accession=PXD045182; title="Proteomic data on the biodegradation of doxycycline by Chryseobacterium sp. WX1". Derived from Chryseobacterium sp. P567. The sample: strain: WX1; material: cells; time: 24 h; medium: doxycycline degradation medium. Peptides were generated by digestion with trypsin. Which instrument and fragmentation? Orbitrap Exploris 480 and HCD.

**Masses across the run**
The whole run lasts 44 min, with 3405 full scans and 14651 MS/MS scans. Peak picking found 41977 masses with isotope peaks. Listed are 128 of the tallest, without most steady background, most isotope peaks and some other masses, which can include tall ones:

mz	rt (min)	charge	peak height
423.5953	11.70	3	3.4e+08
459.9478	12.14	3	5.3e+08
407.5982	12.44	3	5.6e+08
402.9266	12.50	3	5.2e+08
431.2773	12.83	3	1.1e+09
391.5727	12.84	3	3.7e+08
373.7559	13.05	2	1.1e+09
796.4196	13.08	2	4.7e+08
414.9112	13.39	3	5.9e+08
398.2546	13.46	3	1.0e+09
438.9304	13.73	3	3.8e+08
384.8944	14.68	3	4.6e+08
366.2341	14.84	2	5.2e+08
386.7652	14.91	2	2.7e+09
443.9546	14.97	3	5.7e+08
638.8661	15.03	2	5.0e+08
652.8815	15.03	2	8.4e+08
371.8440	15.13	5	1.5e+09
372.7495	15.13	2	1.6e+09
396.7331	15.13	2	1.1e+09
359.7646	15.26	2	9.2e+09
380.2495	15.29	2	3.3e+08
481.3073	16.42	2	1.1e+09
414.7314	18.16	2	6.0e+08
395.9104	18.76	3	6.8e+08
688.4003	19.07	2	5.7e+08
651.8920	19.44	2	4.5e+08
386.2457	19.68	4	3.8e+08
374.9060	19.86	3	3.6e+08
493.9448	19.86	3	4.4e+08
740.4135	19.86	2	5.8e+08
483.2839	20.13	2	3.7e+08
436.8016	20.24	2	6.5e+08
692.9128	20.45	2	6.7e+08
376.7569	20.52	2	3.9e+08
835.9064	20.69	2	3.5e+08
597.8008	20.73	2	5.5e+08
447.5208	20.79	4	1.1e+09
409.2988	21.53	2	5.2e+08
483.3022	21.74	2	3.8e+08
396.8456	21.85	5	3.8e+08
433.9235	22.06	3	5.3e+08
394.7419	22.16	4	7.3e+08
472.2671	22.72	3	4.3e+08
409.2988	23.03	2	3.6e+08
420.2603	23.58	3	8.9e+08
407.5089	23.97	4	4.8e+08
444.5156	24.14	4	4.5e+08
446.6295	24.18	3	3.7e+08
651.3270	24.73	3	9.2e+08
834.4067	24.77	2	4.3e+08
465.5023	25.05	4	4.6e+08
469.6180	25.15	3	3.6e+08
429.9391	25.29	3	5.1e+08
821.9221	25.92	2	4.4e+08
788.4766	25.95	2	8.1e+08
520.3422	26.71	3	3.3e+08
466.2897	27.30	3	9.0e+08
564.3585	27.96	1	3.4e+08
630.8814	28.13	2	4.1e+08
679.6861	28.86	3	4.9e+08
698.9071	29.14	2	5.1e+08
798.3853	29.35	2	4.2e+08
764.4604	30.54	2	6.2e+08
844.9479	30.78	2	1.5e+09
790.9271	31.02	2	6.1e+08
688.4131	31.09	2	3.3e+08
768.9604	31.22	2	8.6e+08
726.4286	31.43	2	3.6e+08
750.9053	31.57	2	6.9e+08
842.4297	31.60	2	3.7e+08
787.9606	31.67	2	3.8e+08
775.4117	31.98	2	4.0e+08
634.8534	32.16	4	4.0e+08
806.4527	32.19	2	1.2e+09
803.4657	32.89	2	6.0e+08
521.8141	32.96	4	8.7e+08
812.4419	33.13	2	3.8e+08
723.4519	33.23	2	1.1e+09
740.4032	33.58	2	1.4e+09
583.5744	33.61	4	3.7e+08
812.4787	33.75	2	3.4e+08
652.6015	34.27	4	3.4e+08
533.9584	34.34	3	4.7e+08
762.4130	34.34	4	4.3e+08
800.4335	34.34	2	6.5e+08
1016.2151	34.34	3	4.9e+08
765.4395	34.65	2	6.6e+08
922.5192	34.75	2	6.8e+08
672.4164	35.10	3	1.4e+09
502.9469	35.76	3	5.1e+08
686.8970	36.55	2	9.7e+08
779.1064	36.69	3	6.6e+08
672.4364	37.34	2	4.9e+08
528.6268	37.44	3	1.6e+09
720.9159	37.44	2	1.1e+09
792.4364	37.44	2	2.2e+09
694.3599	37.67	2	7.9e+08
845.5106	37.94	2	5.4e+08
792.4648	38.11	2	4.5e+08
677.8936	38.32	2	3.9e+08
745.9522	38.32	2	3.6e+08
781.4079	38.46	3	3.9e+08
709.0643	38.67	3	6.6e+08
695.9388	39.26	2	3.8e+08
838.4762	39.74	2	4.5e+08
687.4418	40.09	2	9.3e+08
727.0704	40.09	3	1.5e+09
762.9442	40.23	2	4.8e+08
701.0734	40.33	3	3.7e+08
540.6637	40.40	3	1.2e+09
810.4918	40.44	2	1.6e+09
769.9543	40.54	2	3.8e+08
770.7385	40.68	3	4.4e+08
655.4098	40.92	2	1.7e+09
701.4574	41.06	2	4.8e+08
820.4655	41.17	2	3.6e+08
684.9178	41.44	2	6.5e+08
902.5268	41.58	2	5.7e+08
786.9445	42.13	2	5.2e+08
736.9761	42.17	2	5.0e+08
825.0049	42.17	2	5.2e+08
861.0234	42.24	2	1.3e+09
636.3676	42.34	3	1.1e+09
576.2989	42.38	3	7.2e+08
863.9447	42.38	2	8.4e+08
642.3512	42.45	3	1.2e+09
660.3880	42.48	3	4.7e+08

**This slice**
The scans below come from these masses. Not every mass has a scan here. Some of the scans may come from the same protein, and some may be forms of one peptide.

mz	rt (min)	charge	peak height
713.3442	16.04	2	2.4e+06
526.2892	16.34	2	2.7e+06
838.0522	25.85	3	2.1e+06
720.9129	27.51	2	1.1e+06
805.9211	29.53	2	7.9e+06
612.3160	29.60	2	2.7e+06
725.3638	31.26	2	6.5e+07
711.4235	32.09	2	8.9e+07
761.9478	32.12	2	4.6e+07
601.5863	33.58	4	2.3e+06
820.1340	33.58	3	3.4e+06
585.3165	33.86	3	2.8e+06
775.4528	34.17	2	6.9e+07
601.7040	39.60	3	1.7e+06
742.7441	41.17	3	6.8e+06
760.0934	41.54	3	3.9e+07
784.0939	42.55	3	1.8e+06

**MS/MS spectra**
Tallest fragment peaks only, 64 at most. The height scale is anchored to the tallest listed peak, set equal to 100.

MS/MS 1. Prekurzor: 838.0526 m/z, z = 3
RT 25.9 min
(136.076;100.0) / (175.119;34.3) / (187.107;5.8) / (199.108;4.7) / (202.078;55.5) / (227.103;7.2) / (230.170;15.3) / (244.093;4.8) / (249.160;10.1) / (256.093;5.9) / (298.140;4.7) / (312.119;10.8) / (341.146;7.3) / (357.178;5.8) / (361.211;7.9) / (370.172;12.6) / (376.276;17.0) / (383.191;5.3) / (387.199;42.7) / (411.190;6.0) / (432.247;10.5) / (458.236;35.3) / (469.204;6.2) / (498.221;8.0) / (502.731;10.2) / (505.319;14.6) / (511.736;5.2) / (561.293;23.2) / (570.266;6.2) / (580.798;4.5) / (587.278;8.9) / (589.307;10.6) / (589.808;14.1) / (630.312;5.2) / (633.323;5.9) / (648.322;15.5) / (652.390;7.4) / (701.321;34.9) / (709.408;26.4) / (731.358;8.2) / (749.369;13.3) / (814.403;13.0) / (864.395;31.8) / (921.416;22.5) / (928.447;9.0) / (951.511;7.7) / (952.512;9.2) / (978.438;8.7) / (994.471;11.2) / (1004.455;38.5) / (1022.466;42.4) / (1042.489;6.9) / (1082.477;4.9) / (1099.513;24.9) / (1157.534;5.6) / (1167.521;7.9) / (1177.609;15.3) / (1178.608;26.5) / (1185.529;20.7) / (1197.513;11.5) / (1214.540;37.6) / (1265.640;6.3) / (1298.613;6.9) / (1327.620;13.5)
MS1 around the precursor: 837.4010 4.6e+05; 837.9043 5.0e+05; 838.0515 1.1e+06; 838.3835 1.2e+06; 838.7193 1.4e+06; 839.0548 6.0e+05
Rank 1: [+229.1629]-MAESTDGTYIDGNNINEAPDR - very strong, 99%
Fragment ions: y1 at 175.119, y3 at 387.199, y4 at 458.236, y5 at 587.278, y6 at 701.321, y7 at 814.403, y8 at 928.447, y9 at 1042.489, y10 at 1099.513, y11 at 1214.540, y12 at 1327.620, b1 at 361.211, b2 at 432.247, b3 at 561.293, b4 at 648.322, b5 at 749.369, b6 at 864.395, b7 at 921.416, b8 at 1022.466, b9 at 1185.529, b10 at 1298.613, y3-NH3 at 370.172, y10-NH3 at 1082.477, y11-NH3 at 1197.513, b4-H2O at 630.312, b5-H2O at 731.358, b8-H2O at 1004.455, b9-H2O at 1167.521, a8 at 994.471, a9 at 1157.534, int NE at 244.093, int EAP at 298.140, int INE at 357.178, imm Y at 136.076, cleaved tag at 230.170

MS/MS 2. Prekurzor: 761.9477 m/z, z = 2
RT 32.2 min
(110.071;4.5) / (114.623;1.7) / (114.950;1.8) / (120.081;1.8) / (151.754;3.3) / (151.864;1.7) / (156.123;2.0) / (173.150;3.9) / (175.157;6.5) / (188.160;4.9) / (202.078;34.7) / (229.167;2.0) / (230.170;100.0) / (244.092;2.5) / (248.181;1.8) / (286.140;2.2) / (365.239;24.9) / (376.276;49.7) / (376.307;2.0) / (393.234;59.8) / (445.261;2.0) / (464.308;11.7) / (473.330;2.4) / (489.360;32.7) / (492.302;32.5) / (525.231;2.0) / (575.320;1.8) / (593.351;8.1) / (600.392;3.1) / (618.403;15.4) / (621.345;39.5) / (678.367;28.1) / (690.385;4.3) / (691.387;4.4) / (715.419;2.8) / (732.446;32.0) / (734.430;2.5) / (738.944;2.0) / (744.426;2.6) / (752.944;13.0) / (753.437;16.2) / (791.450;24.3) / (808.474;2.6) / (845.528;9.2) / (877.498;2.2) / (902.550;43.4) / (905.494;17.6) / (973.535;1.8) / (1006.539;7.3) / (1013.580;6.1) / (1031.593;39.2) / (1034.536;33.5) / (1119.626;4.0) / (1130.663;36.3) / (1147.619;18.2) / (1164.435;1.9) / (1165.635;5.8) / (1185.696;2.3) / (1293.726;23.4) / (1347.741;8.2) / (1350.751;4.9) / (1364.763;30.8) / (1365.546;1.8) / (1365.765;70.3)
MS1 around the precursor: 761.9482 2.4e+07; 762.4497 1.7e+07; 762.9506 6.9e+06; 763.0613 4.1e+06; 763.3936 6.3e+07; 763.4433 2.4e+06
Rank 1: [+229.1629]-YVEGINELK[+229.1629] - very strong, 99%
Fragment ions: y1 at 376.276, y2 at 489.360, y3 at 618.403, y4 at 732.446, y5 at 845.528, y6 at 902.550, y7 at 1031.593, y8 at 1130.663, b1 at 393.234, b2 at 492.302, b3 at 621.345, b4 at 678.367, b5 at 791.450, b6 at 905.494, b7 at 1034.536, b8 at 1147.619, y3-H2O at 600.392, y4-NH3 at 715.419, y7-H2O at 1013.580, a1 at 365.239, a2 at 464.308, a3 at 593.351, a6 at 877.498, a7 at 1006.539, a8 at 1119.626, precursor-H2O++ at 752.944, precursor-NH3++ at 753.437, int NE at 244.092, int VEG at 286.140, cleaved tag at 230.170

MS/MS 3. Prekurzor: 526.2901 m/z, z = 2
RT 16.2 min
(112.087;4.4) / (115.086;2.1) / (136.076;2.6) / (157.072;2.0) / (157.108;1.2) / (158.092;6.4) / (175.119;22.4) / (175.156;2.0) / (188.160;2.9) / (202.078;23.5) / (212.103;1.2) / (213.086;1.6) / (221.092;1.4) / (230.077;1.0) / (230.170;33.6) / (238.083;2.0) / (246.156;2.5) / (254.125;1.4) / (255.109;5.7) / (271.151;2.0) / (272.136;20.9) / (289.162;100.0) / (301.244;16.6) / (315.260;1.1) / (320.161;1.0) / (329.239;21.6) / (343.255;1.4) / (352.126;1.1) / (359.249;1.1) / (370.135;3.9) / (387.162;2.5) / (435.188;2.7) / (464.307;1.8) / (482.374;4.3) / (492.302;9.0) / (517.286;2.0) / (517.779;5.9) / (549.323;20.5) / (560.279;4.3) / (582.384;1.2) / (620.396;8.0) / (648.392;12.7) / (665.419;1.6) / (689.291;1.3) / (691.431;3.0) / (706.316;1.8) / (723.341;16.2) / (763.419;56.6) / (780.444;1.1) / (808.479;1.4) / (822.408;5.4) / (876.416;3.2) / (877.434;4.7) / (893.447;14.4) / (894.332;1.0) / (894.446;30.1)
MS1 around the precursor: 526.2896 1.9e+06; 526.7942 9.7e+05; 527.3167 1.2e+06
Rank 1: [+229.1629]-VYGVDNR - very strong, 99%
Fragment ions: y1 at 175.119, y2 at 289.162, y5 at 560.279, y6 at 723.341, b1 at 329.239, b2 at 492.302, b3 at 549.323, b4 at 648.392, b5 at 763.419, y1-H2O at 157.108, y1-NH3 at 158.092, y2-H2O at 271.151, y2-NH3 at 272.136, y3-NH3 at 387.162, y6-NH3 at 706.316, a1 at 301.244, a2 at 464.307, a4 at 620.396, precursor-H2O++ at 517.286, precursor-NH3++ at 517.779, int YG at 221.092, int DN at 230.077, int YGV at 320.161, int YGVD at 435.188, imm R-NH3 at 112.087, imm Y at 136.076, cleaved tag at 230.170

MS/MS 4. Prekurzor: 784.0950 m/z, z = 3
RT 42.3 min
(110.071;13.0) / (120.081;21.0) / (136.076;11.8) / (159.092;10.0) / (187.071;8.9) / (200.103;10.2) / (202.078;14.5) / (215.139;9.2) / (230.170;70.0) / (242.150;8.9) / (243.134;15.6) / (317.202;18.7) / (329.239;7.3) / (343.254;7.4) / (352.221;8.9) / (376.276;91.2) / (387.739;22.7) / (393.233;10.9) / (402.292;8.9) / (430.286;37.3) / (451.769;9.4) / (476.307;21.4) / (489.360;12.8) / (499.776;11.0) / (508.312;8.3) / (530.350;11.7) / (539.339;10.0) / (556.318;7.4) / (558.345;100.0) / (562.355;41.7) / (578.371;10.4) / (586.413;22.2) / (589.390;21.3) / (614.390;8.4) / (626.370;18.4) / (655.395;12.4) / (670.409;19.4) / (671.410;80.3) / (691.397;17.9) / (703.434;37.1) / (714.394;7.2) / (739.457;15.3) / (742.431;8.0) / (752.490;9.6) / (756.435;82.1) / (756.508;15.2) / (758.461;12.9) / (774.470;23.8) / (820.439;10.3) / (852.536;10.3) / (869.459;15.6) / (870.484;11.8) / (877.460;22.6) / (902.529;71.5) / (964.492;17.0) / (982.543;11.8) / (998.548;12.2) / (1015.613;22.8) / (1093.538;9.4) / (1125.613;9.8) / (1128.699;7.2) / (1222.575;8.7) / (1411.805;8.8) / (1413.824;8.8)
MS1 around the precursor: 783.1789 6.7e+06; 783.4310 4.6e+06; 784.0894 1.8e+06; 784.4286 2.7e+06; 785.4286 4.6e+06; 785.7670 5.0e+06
Rank 1: [+229.1629]-VFINAQILEESGEEWK[+229.1629] - very strong, 99%
Fragment ions: y1 at 376.276, y2 at 562.355, y3 at 691.397, y4 at 820.439, y5 at 877.460, y6 at 964.492, y7 at 1093.538, y8 at 1222.575, b1 at 329.239, b2 at 476.307, b3 at 589.390, b4 at 703.434, b5 at 774.470, b6 at 902.529, b7 at 1015.613, b8 at 1128.699, imm F at 120.081, imm W at 159.092, cleaved tag at 230.170

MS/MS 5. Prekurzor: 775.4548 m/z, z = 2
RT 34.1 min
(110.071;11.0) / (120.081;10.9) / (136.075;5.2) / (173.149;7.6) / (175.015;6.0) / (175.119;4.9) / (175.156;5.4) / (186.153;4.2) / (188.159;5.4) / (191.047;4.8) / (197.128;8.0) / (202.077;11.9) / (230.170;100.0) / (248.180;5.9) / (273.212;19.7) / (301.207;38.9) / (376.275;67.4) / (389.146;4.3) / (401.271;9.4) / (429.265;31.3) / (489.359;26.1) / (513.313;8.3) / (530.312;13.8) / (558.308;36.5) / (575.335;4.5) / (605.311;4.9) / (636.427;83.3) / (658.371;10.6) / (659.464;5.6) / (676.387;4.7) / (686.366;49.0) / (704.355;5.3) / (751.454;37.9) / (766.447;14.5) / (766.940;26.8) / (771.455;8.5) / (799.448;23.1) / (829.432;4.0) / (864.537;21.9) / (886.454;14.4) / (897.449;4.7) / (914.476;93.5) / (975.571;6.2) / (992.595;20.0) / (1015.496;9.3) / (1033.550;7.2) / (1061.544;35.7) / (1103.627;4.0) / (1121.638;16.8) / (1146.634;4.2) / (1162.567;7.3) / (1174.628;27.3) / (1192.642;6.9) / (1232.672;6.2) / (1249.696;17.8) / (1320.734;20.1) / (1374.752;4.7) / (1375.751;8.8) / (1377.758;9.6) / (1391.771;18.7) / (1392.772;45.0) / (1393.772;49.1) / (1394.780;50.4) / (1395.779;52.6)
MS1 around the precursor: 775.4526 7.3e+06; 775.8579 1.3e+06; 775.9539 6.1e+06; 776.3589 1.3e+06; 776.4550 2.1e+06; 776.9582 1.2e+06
Rank 1: [+229.1629]-AQEQIDFLK[+229.1629] - very strong, 99%
Fragment ions: y1 at 376.275, y2 at 489.359, y3 at 636.427, y4 at 751.454, y5 at 864.537, y6 at 992.595, y7 at 1121.638, y8 at 1249.696, b1 at 301.207, b2 at 429.265, b3 at 558.308, b4 at 686.366, b5 at 799.448, b6 at 914.476, b7 at 1061.544, b8 at 1174.628, y6-NH3 at 975.571, y7-H2O at 1103.627, y8-NH3 at 1232.672, b6-NH3 at 897.449, a1 at 273.212, a2 at 401.271, a3 at 530.312, a4 at 658.371, a5 at 771.455, a7 at 1033.550, a8 at 1146.634, precursor-H2O++ at 766.447, precursor-NH3++ at 766.940, imm F at 120.081, cleaved tag at 230.170

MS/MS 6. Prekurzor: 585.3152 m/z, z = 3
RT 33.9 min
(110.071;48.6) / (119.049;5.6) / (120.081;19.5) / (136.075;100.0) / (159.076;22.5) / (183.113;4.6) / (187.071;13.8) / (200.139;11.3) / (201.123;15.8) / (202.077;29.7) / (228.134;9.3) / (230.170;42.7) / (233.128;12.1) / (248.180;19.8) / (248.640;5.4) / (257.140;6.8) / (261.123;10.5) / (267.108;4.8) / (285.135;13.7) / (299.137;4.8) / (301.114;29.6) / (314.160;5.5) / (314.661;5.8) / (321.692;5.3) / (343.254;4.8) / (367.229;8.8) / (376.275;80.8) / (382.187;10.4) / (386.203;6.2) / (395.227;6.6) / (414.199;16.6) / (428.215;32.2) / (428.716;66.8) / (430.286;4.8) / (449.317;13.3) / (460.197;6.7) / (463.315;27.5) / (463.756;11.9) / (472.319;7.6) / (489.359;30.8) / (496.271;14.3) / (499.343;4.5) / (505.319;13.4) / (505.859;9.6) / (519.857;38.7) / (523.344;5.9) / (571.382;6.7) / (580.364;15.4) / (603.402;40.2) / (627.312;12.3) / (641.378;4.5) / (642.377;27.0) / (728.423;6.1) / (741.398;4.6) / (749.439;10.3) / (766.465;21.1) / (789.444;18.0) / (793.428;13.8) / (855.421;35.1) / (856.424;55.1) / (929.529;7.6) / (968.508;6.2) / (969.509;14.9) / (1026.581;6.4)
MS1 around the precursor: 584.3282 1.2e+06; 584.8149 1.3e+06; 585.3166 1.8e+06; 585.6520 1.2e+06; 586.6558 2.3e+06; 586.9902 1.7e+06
Rank 1: DANLINSPYYNLK[+229.1629] - very strong, 99%
Fragment ions: y1 at 376.275, y2 at 489.359, y3 at 603.402, y4 at 766.465, y5 at 929.529, y6 at 1026.581, b2 at 187.071, b3 at 301.114, b4 at 414.199, y4-NH3 at 749.439, a2 at 159.076, a4 at 386.203, int NSP at 299.137, imm Y at 136.075, cleaved tag at 230.170

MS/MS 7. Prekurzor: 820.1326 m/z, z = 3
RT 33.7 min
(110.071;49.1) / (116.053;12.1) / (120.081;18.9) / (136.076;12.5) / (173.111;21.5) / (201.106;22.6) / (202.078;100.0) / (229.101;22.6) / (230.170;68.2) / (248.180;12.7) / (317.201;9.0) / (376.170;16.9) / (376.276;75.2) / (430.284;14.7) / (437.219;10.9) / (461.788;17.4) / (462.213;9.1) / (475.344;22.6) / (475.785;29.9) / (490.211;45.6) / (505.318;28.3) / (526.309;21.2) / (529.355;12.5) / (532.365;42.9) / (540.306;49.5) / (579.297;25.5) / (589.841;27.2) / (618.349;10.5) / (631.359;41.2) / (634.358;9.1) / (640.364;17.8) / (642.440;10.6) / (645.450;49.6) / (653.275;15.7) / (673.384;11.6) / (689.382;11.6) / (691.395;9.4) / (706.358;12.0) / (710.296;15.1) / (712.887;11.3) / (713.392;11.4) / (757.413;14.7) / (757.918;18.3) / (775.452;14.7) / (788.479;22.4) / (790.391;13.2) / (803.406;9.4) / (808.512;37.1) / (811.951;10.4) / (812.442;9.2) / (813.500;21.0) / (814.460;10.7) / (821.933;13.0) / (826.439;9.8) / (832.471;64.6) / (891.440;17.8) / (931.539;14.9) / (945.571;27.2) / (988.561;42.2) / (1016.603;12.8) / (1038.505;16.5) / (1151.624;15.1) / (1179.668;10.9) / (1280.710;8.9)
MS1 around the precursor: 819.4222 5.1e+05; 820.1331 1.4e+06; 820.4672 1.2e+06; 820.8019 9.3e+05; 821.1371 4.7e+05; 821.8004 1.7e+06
Rank 1: [+229.1629]-SLVLGGGHEVTYAHYLGVK[+229.1629] - very strong, 99%
Fragment ions: y1 at 376.276, y2 at 475.344, y3 at 532.365, y4 at 645.450, y5 at 808.512, y6 at 945.571, y7 at 1016.603, y8 at 1179.668, y9 at 1280.710, b1 at 317.201, b2 at 430.284, b3 at 529.355, b4 at 642.440, b7 at 813.500, b8++ at 475.785, b9++ at 540.306, b10++ at 589.841, b11++ at 640.364, b13++ at 757.413, b11-H2O++ at 631.359, b12-H2O++ at 712.887, precursor-NH3+++ at 814.460, imm H at 110.071, imm Y at 136.076, cleaved tag at 230.170, b12-H2O++ isotope at 713.392, b13++ isotope at 757.918

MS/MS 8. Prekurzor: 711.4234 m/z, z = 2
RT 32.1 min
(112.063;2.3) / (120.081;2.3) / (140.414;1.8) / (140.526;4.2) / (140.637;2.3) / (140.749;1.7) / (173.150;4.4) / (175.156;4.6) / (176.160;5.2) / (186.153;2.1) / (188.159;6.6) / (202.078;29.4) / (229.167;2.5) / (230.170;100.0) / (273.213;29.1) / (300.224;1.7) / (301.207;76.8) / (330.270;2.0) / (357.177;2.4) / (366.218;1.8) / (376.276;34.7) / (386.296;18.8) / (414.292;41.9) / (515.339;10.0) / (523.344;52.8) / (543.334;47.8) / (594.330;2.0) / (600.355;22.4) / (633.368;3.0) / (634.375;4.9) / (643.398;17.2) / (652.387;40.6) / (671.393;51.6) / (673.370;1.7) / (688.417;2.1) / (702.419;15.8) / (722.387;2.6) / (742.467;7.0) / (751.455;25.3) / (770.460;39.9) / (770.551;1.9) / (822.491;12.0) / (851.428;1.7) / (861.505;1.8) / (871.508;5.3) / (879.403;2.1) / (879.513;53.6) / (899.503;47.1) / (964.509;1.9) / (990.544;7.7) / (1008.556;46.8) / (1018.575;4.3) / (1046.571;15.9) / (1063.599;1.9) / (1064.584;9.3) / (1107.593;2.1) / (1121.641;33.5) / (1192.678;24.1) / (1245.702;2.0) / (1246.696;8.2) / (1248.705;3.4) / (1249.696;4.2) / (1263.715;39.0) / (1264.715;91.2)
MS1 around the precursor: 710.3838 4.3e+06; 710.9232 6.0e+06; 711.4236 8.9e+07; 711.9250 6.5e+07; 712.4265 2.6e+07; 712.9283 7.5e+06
Rank 1: [+229.1629]-AIEGAVEFK[+229.1629] - very strong, 99%
Fragment ions: y1 at 376.276, y2 at 523.344, y3 at 652.387, y4 at 751.455, y5 at 822.491, y6 at 879.513, y7 at 1008.556, y8 at 1121.641, b1 at 301.207, b2 at 414.292, b3 at 543.334, b4 at 600.355, b5 at 671.393, b6 at 770.460, b7 at 899.503, b8 at 1046.571, y3-H2O at 634.375, y6-H2O at 861.505, y7-H2O at 990.544, a1 at 273.213, a2 at 386.296, a3 at 515.339, a5 at 643.398, a6 at 742.467, a7 at 871.508, a8 at 1018.575, precursor-H2O++ at 702.419, int EGAV at 357.177, imm F at 120.081, cleaved tag at 230.170

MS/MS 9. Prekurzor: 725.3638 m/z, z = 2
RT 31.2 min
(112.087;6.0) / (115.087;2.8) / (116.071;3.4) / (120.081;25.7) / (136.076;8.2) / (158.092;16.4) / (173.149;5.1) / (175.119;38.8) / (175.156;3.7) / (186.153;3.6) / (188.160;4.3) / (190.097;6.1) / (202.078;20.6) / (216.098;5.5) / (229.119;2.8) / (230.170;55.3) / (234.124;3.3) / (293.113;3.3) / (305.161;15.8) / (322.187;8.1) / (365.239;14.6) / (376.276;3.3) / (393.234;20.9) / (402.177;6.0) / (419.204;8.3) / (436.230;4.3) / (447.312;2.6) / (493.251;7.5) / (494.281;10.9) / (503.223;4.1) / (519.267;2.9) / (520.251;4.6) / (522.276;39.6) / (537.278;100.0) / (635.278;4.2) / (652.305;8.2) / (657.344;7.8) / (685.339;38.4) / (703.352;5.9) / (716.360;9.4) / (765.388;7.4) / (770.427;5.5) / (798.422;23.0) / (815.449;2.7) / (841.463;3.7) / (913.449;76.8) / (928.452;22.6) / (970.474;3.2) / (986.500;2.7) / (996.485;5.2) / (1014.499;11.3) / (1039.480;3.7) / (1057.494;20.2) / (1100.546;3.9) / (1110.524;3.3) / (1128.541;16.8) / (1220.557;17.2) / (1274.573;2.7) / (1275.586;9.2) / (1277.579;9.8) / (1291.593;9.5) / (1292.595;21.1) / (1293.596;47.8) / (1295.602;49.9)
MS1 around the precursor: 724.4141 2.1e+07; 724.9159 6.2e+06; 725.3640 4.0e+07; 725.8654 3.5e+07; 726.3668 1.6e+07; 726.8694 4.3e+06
Rank 1: [+229.1629]-YEYLDTNFR - very strong, 99%
Fragment ions: y1 at 175.119, y2 at 322.187, y3 at 436.230, y4 at 537.278, y5 at 652.305, y6 at 765.388, y7 at 928.452, y8 at 1057.494, b1 at 393.234, b2 at 522.276, b3 at 685.339, b4 at 798.422, b5 at 913.449, b6 at 1014.499, b7 at 1128.541, y1-NH3 at 158.092, y2-NH3 at 305.161, y3-NH3 at 419.204, y4-H2O at 519.267, y4-NH3 at 520.251, y5-NH3 at 635.278, y8-H2O at 1039.480, b6-H2O at 996.485, b7-H2O at 1110.524, a1 at 365.239, a2 at 494.281, a3 at 657.344, a4 at 770.427, a6 at 986.500, a7 at 1100.546, precursor-H2O++ at 716.360, int TN at 216.098, int LD at 229.119, int EY at 293.113, imm R-NH3 at 112.087, imm F at 120.081, imm Y at 136.076, cleaved tag at 230.170

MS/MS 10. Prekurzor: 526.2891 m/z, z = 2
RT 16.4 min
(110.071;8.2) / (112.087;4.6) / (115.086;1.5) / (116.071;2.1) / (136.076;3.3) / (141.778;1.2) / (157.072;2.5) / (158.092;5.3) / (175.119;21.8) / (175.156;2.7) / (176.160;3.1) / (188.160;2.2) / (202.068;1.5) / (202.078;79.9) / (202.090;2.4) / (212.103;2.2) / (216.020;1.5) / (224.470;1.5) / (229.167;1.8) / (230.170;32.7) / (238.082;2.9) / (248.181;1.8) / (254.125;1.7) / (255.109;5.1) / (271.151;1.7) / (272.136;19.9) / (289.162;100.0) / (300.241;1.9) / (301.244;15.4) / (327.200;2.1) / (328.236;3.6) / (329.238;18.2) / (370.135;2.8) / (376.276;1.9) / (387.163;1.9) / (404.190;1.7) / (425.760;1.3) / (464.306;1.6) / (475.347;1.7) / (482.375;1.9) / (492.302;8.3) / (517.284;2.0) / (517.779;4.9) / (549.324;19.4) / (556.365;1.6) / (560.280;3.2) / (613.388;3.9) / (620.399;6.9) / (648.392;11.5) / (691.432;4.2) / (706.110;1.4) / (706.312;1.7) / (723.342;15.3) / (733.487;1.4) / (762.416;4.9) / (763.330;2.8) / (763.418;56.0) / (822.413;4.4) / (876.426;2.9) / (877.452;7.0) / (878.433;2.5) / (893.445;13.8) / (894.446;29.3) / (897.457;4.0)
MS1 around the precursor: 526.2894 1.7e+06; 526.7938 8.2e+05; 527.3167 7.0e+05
The same precursor as scan 3 and at about the same time. Shared peaks include that scan's b2, b3, b4, b5, y1, y2, y5 and y6.
Rank 1: [+229.1629]-VYGVDNR - very strong, 99%
Fragment ions: y1 at 175.119, y2 at 289.162, y3 at 404.190, y5 at 560.280, y6 at 723.342, b1 at 329.238, b2 at 492.302, b3 at 549.324, b4 at 648.392, b5 at 763.418, y1-NH3 at 158.092, y2-H2O at 271.151, y2-NH3 at 272.136, y3-NH3 at 387.163, y6-NH3 at 706.312, a1 at 301.244, a2 at 464.306, a4 at 620.399, precursor-H2O++ at 517.284, precursor-NH3++ at 517.779, imm R-NH3 at 112.087, imm Y at 136.076, cleaved tag at 230.170

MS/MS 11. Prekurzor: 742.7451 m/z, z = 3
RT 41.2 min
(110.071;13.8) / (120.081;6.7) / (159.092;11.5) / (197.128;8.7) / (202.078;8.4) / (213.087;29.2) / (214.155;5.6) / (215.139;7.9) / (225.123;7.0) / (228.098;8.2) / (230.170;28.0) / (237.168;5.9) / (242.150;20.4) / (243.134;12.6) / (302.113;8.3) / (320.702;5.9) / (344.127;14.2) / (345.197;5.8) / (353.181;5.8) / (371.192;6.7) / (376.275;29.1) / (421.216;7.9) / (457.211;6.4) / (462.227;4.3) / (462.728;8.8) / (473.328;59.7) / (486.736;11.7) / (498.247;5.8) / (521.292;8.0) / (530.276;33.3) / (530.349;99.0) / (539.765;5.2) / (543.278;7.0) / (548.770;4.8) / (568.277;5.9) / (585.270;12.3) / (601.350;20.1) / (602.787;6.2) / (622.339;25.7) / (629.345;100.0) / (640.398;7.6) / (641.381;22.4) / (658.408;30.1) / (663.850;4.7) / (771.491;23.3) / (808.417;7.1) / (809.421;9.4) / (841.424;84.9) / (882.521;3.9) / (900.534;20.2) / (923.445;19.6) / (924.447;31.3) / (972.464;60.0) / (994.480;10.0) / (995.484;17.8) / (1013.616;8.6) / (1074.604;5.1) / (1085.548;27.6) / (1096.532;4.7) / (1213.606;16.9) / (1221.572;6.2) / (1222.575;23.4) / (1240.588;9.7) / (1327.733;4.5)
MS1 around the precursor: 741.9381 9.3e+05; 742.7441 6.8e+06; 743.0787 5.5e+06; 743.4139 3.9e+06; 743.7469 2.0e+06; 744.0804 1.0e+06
Rank 1: [+229.1629]-DANVPDMLQIELQGPK[+229.1629] - very strong, 99%
Fragment ions: y1 at 376.275, y2 at 473.328, y2++ at 237.168, y3 at 530.349, y4 at 658.408, y5 at 771.491, y6 at 900.534, y7 at 1013.616, b1 at 345.197, b3 at 530.276, b4 at 629.345, b6 at 841.424, b7 at 972.464, b8 at 1085.548, b9 at 1213.606, y4-H2O at 640.398, y4-NH3 at 641.381, y6-H2O at 882.521, a4 at 601.350, int VP at 197.128, int PD at 213.087, int LQ-CO at 214.155, int IE-CO at 215.139, int IE-H2O at 225.123, int LQ at 242.150, int IE at 243.134, int PDM at 344.127, int QIE-H2O at 353.181, int QIE at 371.192, int PDML at 457.211, int PDMLQ at 585.270, cleaved tag at 230.170

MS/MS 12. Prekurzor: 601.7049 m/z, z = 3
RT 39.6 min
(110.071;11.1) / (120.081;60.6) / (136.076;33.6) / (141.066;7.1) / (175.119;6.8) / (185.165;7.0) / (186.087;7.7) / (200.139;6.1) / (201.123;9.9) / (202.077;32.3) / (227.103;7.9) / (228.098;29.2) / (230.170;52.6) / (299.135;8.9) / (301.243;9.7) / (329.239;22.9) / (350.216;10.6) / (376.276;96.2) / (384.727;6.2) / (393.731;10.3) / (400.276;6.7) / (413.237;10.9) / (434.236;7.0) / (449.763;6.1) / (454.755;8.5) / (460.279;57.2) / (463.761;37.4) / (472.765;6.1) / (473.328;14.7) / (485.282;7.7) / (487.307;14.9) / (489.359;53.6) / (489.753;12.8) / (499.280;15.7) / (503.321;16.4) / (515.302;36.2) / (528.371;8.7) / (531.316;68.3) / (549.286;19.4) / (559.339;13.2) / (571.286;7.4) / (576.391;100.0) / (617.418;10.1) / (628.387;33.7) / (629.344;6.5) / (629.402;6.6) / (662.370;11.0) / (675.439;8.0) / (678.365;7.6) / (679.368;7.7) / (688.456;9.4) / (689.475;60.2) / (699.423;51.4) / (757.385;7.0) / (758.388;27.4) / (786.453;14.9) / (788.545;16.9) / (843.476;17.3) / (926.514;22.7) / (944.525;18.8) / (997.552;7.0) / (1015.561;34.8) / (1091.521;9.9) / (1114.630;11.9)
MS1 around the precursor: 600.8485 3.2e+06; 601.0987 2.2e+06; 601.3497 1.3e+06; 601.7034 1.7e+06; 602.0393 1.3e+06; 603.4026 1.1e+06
Rank 1: [+229.1629]-LGDLASGTAVISLK[+229.1629] - weak, 50%; alternatively [+229.1629]-LGDIASGTAVISLK[+229.1629] - weak, 50%
Leucine and isoleucine cannot be told apart here.
Fragment ions for the leading candidate: y1 at 376.276, y2 at 489.359, y3 at 576.391, y4 at 689.475, y5 at 788.545, b2 at 400.276, b3 at 515.302, b4 at 628.387, b5 at 699.423, b6 at 786.453, b7 at 843.476, b8 at 944.525, b9 at 1015.561, b10 at 1114.630, b8-H2O at 926.514, b9-H2O at 997.552, a3 at 487.307, int IS at 201.123, cleaved tag at 230.170

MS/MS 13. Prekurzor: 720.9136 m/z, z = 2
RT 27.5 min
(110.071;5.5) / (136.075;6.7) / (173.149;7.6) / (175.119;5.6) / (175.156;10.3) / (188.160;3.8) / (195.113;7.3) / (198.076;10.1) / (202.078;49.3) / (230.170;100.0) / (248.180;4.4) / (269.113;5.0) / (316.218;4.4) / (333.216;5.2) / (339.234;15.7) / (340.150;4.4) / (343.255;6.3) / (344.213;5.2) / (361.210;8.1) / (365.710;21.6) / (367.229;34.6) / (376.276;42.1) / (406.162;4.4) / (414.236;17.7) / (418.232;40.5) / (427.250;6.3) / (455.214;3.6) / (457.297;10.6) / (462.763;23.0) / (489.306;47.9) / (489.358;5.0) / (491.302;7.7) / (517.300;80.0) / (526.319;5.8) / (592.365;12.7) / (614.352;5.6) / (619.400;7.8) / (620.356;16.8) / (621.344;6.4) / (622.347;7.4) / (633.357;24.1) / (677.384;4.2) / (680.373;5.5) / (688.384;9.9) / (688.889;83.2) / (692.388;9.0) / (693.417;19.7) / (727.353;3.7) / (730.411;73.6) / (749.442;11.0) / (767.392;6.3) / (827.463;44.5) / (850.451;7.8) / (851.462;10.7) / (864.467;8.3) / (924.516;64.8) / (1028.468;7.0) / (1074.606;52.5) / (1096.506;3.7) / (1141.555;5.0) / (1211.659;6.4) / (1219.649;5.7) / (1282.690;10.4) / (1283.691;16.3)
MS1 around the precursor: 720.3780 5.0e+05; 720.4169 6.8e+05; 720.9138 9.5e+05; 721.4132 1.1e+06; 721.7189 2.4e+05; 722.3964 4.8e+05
Rank 1: [+229.1629]-HPIDEMLK[+229.1629] - strong, 90%
Fragment ions: y1 at 376.276, y2 at 489.358, y4 at 749.442, y5 at 864.467, y7 at 1074.606, b1 at 367.229, b4 at 692.388, a1 at 339.234, imm H at 110.071, cleaved tag at 230.170

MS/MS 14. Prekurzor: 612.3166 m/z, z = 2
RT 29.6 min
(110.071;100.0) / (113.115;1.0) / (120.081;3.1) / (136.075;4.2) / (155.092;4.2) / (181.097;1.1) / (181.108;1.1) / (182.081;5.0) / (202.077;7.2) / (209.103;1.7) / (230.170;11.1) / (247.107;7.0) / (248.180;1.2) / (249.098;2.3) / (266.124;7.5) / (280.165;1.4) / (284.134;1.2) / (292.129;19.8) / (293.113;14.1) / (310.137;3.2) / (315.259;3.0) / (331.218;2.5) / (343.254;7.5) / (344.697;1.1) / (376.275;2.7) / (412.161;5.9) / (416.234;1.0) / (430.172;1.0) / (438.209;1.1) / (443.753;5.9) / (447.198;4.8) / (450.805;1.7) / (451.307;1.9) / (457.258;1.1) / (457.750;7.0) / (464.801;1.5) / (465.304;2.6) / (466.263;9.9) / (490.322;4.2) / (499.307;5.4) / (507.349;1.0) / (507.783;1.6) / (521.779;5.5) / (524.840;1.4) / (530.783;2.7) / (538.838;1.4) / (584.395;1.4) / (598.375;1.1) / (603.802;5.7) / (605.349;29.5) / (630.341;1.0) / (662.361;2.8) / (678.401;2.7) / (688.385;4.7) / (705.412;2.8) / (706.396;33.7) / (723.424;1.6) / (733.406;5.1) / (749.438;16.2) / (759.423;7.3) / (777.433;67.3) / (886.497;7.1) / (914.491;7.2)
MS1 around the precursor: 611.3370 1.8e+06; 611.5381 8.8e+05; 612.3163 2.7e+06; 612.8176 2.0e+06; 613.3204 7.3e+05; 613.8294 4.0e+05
Rank 1: [+229.1629]-LFDTAHQY - very strong, 99%
Fragment ions: y1 at 182.081, y2 at 310.137, y3 at 447.198, b1 at 343.254, b2 at 490.322, b3 at 605.349, b4 at 706.396, b5 at 777.433, b6 at 914.491, b6++ at 457.750, b7++ at 521.779, y2-H2O at 292.129, y2-NH3 at 293.113, y3-NH3 at 430.172, b4-H2O at 688.385, b5-H2O at 759.423, a1 at 315.259, a4 at 678.401, a5 at 749.438, a6 at 886.497, precursor-NH3++ at 603.802, int AH-CO at 181.108, int AH at 209.103, int HQ at 266.124, int TAHQ at 438.209, imm H at 110.071, imm F at 120.081, imm Y at 136.075, cleaved tag at 230.170

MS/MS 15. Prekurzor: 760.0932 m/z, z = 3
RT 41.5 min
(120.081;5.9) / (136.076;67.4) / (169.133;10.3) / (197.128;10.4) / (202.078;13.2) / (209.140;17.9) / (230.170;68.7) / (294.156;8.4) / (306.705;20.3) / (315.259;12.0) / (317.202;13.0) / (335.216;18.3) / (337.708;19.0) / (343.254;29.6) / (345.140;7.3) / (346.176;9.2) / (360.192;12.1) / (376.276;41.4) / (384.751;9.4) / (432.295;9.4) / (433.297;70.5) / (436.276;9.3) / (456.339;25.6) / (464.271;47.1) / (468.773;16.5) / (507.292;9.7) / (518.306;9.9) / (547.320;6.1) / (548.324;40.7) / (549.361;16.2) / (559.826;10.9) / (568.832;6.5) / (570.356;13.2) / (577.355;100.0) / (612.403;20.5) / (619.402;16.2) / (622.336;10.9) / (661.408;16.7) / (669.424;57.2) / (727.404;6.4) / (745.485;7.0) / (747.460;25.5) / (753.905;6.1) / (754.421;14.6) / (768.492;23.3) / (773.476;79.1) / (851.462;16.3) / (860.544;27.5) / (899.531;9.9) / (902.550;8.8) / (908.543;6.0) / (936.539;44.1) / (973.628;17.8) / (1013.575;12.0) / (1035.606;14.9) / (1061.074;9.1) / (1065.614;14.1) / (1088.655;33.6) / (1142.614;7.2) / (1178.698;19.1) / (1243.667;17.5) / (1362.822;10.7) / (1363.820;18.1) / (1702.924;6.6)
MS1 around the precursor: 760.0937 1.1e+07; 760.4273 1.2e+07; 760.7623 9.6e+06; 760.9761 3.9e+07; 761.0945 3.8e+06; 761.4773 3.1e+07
Rank 1: [+229.1629]-SFIPVYVTENMVRHK[+229.1629] - moderate, 75%
Fragment ions: y1 at 376.276, y3 at 669.424, y3++ at 335.216, y4 at 768.492, y4++ at 384.751, y5 at 899.531, y6 at 1013.575, y6++ at 507.292, y7 at 1142.614, y8 at 1243.667, y8++ at 622.336, y12++ at 851.462, b1 at 317.202, b2 at 464.271, b3 at 577.355, b5 at 773.476, b6 at 936.539, b7 at 1035.606, a2 at 436.276, a3 at 549.361, precursor-NH3+++ at 754.421, int PV-CO at 169.133, int PV at 197.128, int TEN at 345.140, imm F at 120.081, imm Y at 136.076, cleaved tag at 230.170

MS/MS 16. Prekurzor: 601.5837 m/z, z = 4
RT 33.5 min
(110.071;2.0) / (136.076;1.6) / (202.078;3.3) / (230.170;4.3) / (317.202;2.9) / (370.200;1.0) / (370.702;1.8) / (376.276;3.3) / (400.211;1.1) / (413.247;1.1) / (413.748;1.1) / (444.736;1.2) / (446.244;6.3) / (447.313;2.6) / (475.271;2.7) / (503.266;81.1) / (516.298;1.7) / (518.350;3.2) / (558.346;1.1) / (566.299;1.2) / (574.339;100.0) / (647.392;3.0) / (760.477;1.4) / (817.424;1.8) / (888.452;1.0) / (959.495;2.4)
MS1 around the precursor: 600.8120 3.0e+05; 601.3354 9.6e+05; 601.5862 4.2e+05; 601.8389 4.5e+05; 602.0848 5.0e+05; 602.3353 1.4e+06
Rank 1: [+229.1629]-NIGSSEAAVVTAN[+0.9840]AQIEAAK[+229.1629] - moderate, 75%; alternatively [+229.1629]-NIGSSEAAVVTANAQ[+0.9840]IEAAK[+229.1629] - very weak, 15%
Fragment ions for the leading candidate: y1 at 376.276, y2 at 447.313, y3 at 518.350, y4 at 647.392, y5 at 760.477, b6 at 817.424, b8 at 959.495, cleaved tag at 230.170

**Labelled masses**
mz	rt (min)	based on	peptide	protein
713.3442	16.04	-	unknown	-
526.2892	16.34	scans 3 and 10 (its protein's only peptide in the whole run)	[+229.1629]-VYGVDNR	DUF4403 family protein (A0A5R9PKK1) (rests on one peptide)
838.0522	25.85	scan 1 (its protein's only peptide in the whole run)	[+229.1629]-MAESTDGTYIDGNNINEAPDR	VWA domain-containing protein (A0A411DJ60) (rests on one peptide)
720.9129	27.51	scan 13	[+229.1629]-HPIDEMLK[+229.1629]	LexA family transcriptional regulator (A0A411DL95)
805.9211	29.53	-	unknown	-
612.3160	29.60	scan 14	[+229.1629]-LFDTAHQY	hutG
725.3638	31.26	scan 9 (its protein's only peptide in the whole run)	[+229.1629]-YEYLDTNFR	Porin (A0AAD0YVI4) (rests on one peptide)
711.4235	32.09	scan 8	[+229.1629]-AIEGAVEFK[+229.1629]	Cytochrome C biogenesis protein CcsB (A0A411DTT0)
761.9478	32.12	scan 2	[+229.1629]-YVEGINELK[+229.1629]	LexA family transcriptional regulator (A0A411DL95)
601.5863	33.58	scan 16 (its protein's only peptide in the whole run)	[+229.1629]-NIGSSEAAVVTAN[+0.9840]AQIEAAK[+229.1629] (uncertain)	HlyD family secretion protein (A0A411DIT9) (rests on one peptide)
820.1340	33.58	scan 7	[+229.1629]-SLVLGGGHEVTYAHYLGVK[+229.1629]	hutG
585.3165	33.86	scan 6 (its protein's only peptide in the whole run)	DANLINSPYYNLK[+229.1629]	Polysaccharide export protein (A0A411DJR2) (rests on one peptide)
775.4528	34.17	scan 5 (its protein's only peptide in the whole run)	[+229.1629]-AQEQIDFLK[+229.1629]	FAD-binding oxidoreductase (A0A411DPW9) (rests on one peptide)
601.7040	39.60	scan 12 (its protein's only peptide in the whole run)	[+229.1629]-LGDLASGTAVISLK[+229.1629] (I or L uncertain)	RDD family protein (A0AAD0YUU1) (rests on one peptide)
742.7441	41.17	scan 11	[+229.1629]-DANVPDMLQIELQGPK[+229.1629]	Cytochrome C biogenesis protein CcsB (A0A411DTT0)
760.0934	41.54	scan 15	[+229.1629]-SFIPVYVTENMVRHK[+229.1629] (uncertain)	-
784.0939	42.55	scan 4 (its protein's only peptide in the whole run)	[+229.1629]-VFINAQILEESGEEWK[+229.1629]	def (rests on one peptide)

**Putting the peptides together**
- Scans 2 and 13: 2 peptides of LexA family transcriptional regulator (EU348_08045, A0A411DL95, Chryseobacterium indologenes). These scans cover residues 70-77 and 157-165 of its 262 residues.
- Scans 7 and 14: 2 peptides of Formimidoylglutamase (hutG, A0A0N0ZSP1, Chryseobacterium indologenes). These scans cover residues 115-133 and 192-199 of its 307 residues.
- Scans 8 and 11: 2 peptides of Cytochrome C biogenesis protein CcsB (EU348_22100, A0A411DTT0, Chryseobacterium indologenes). These scans cover residues 218-226 and 295-310 of its 1089 residues.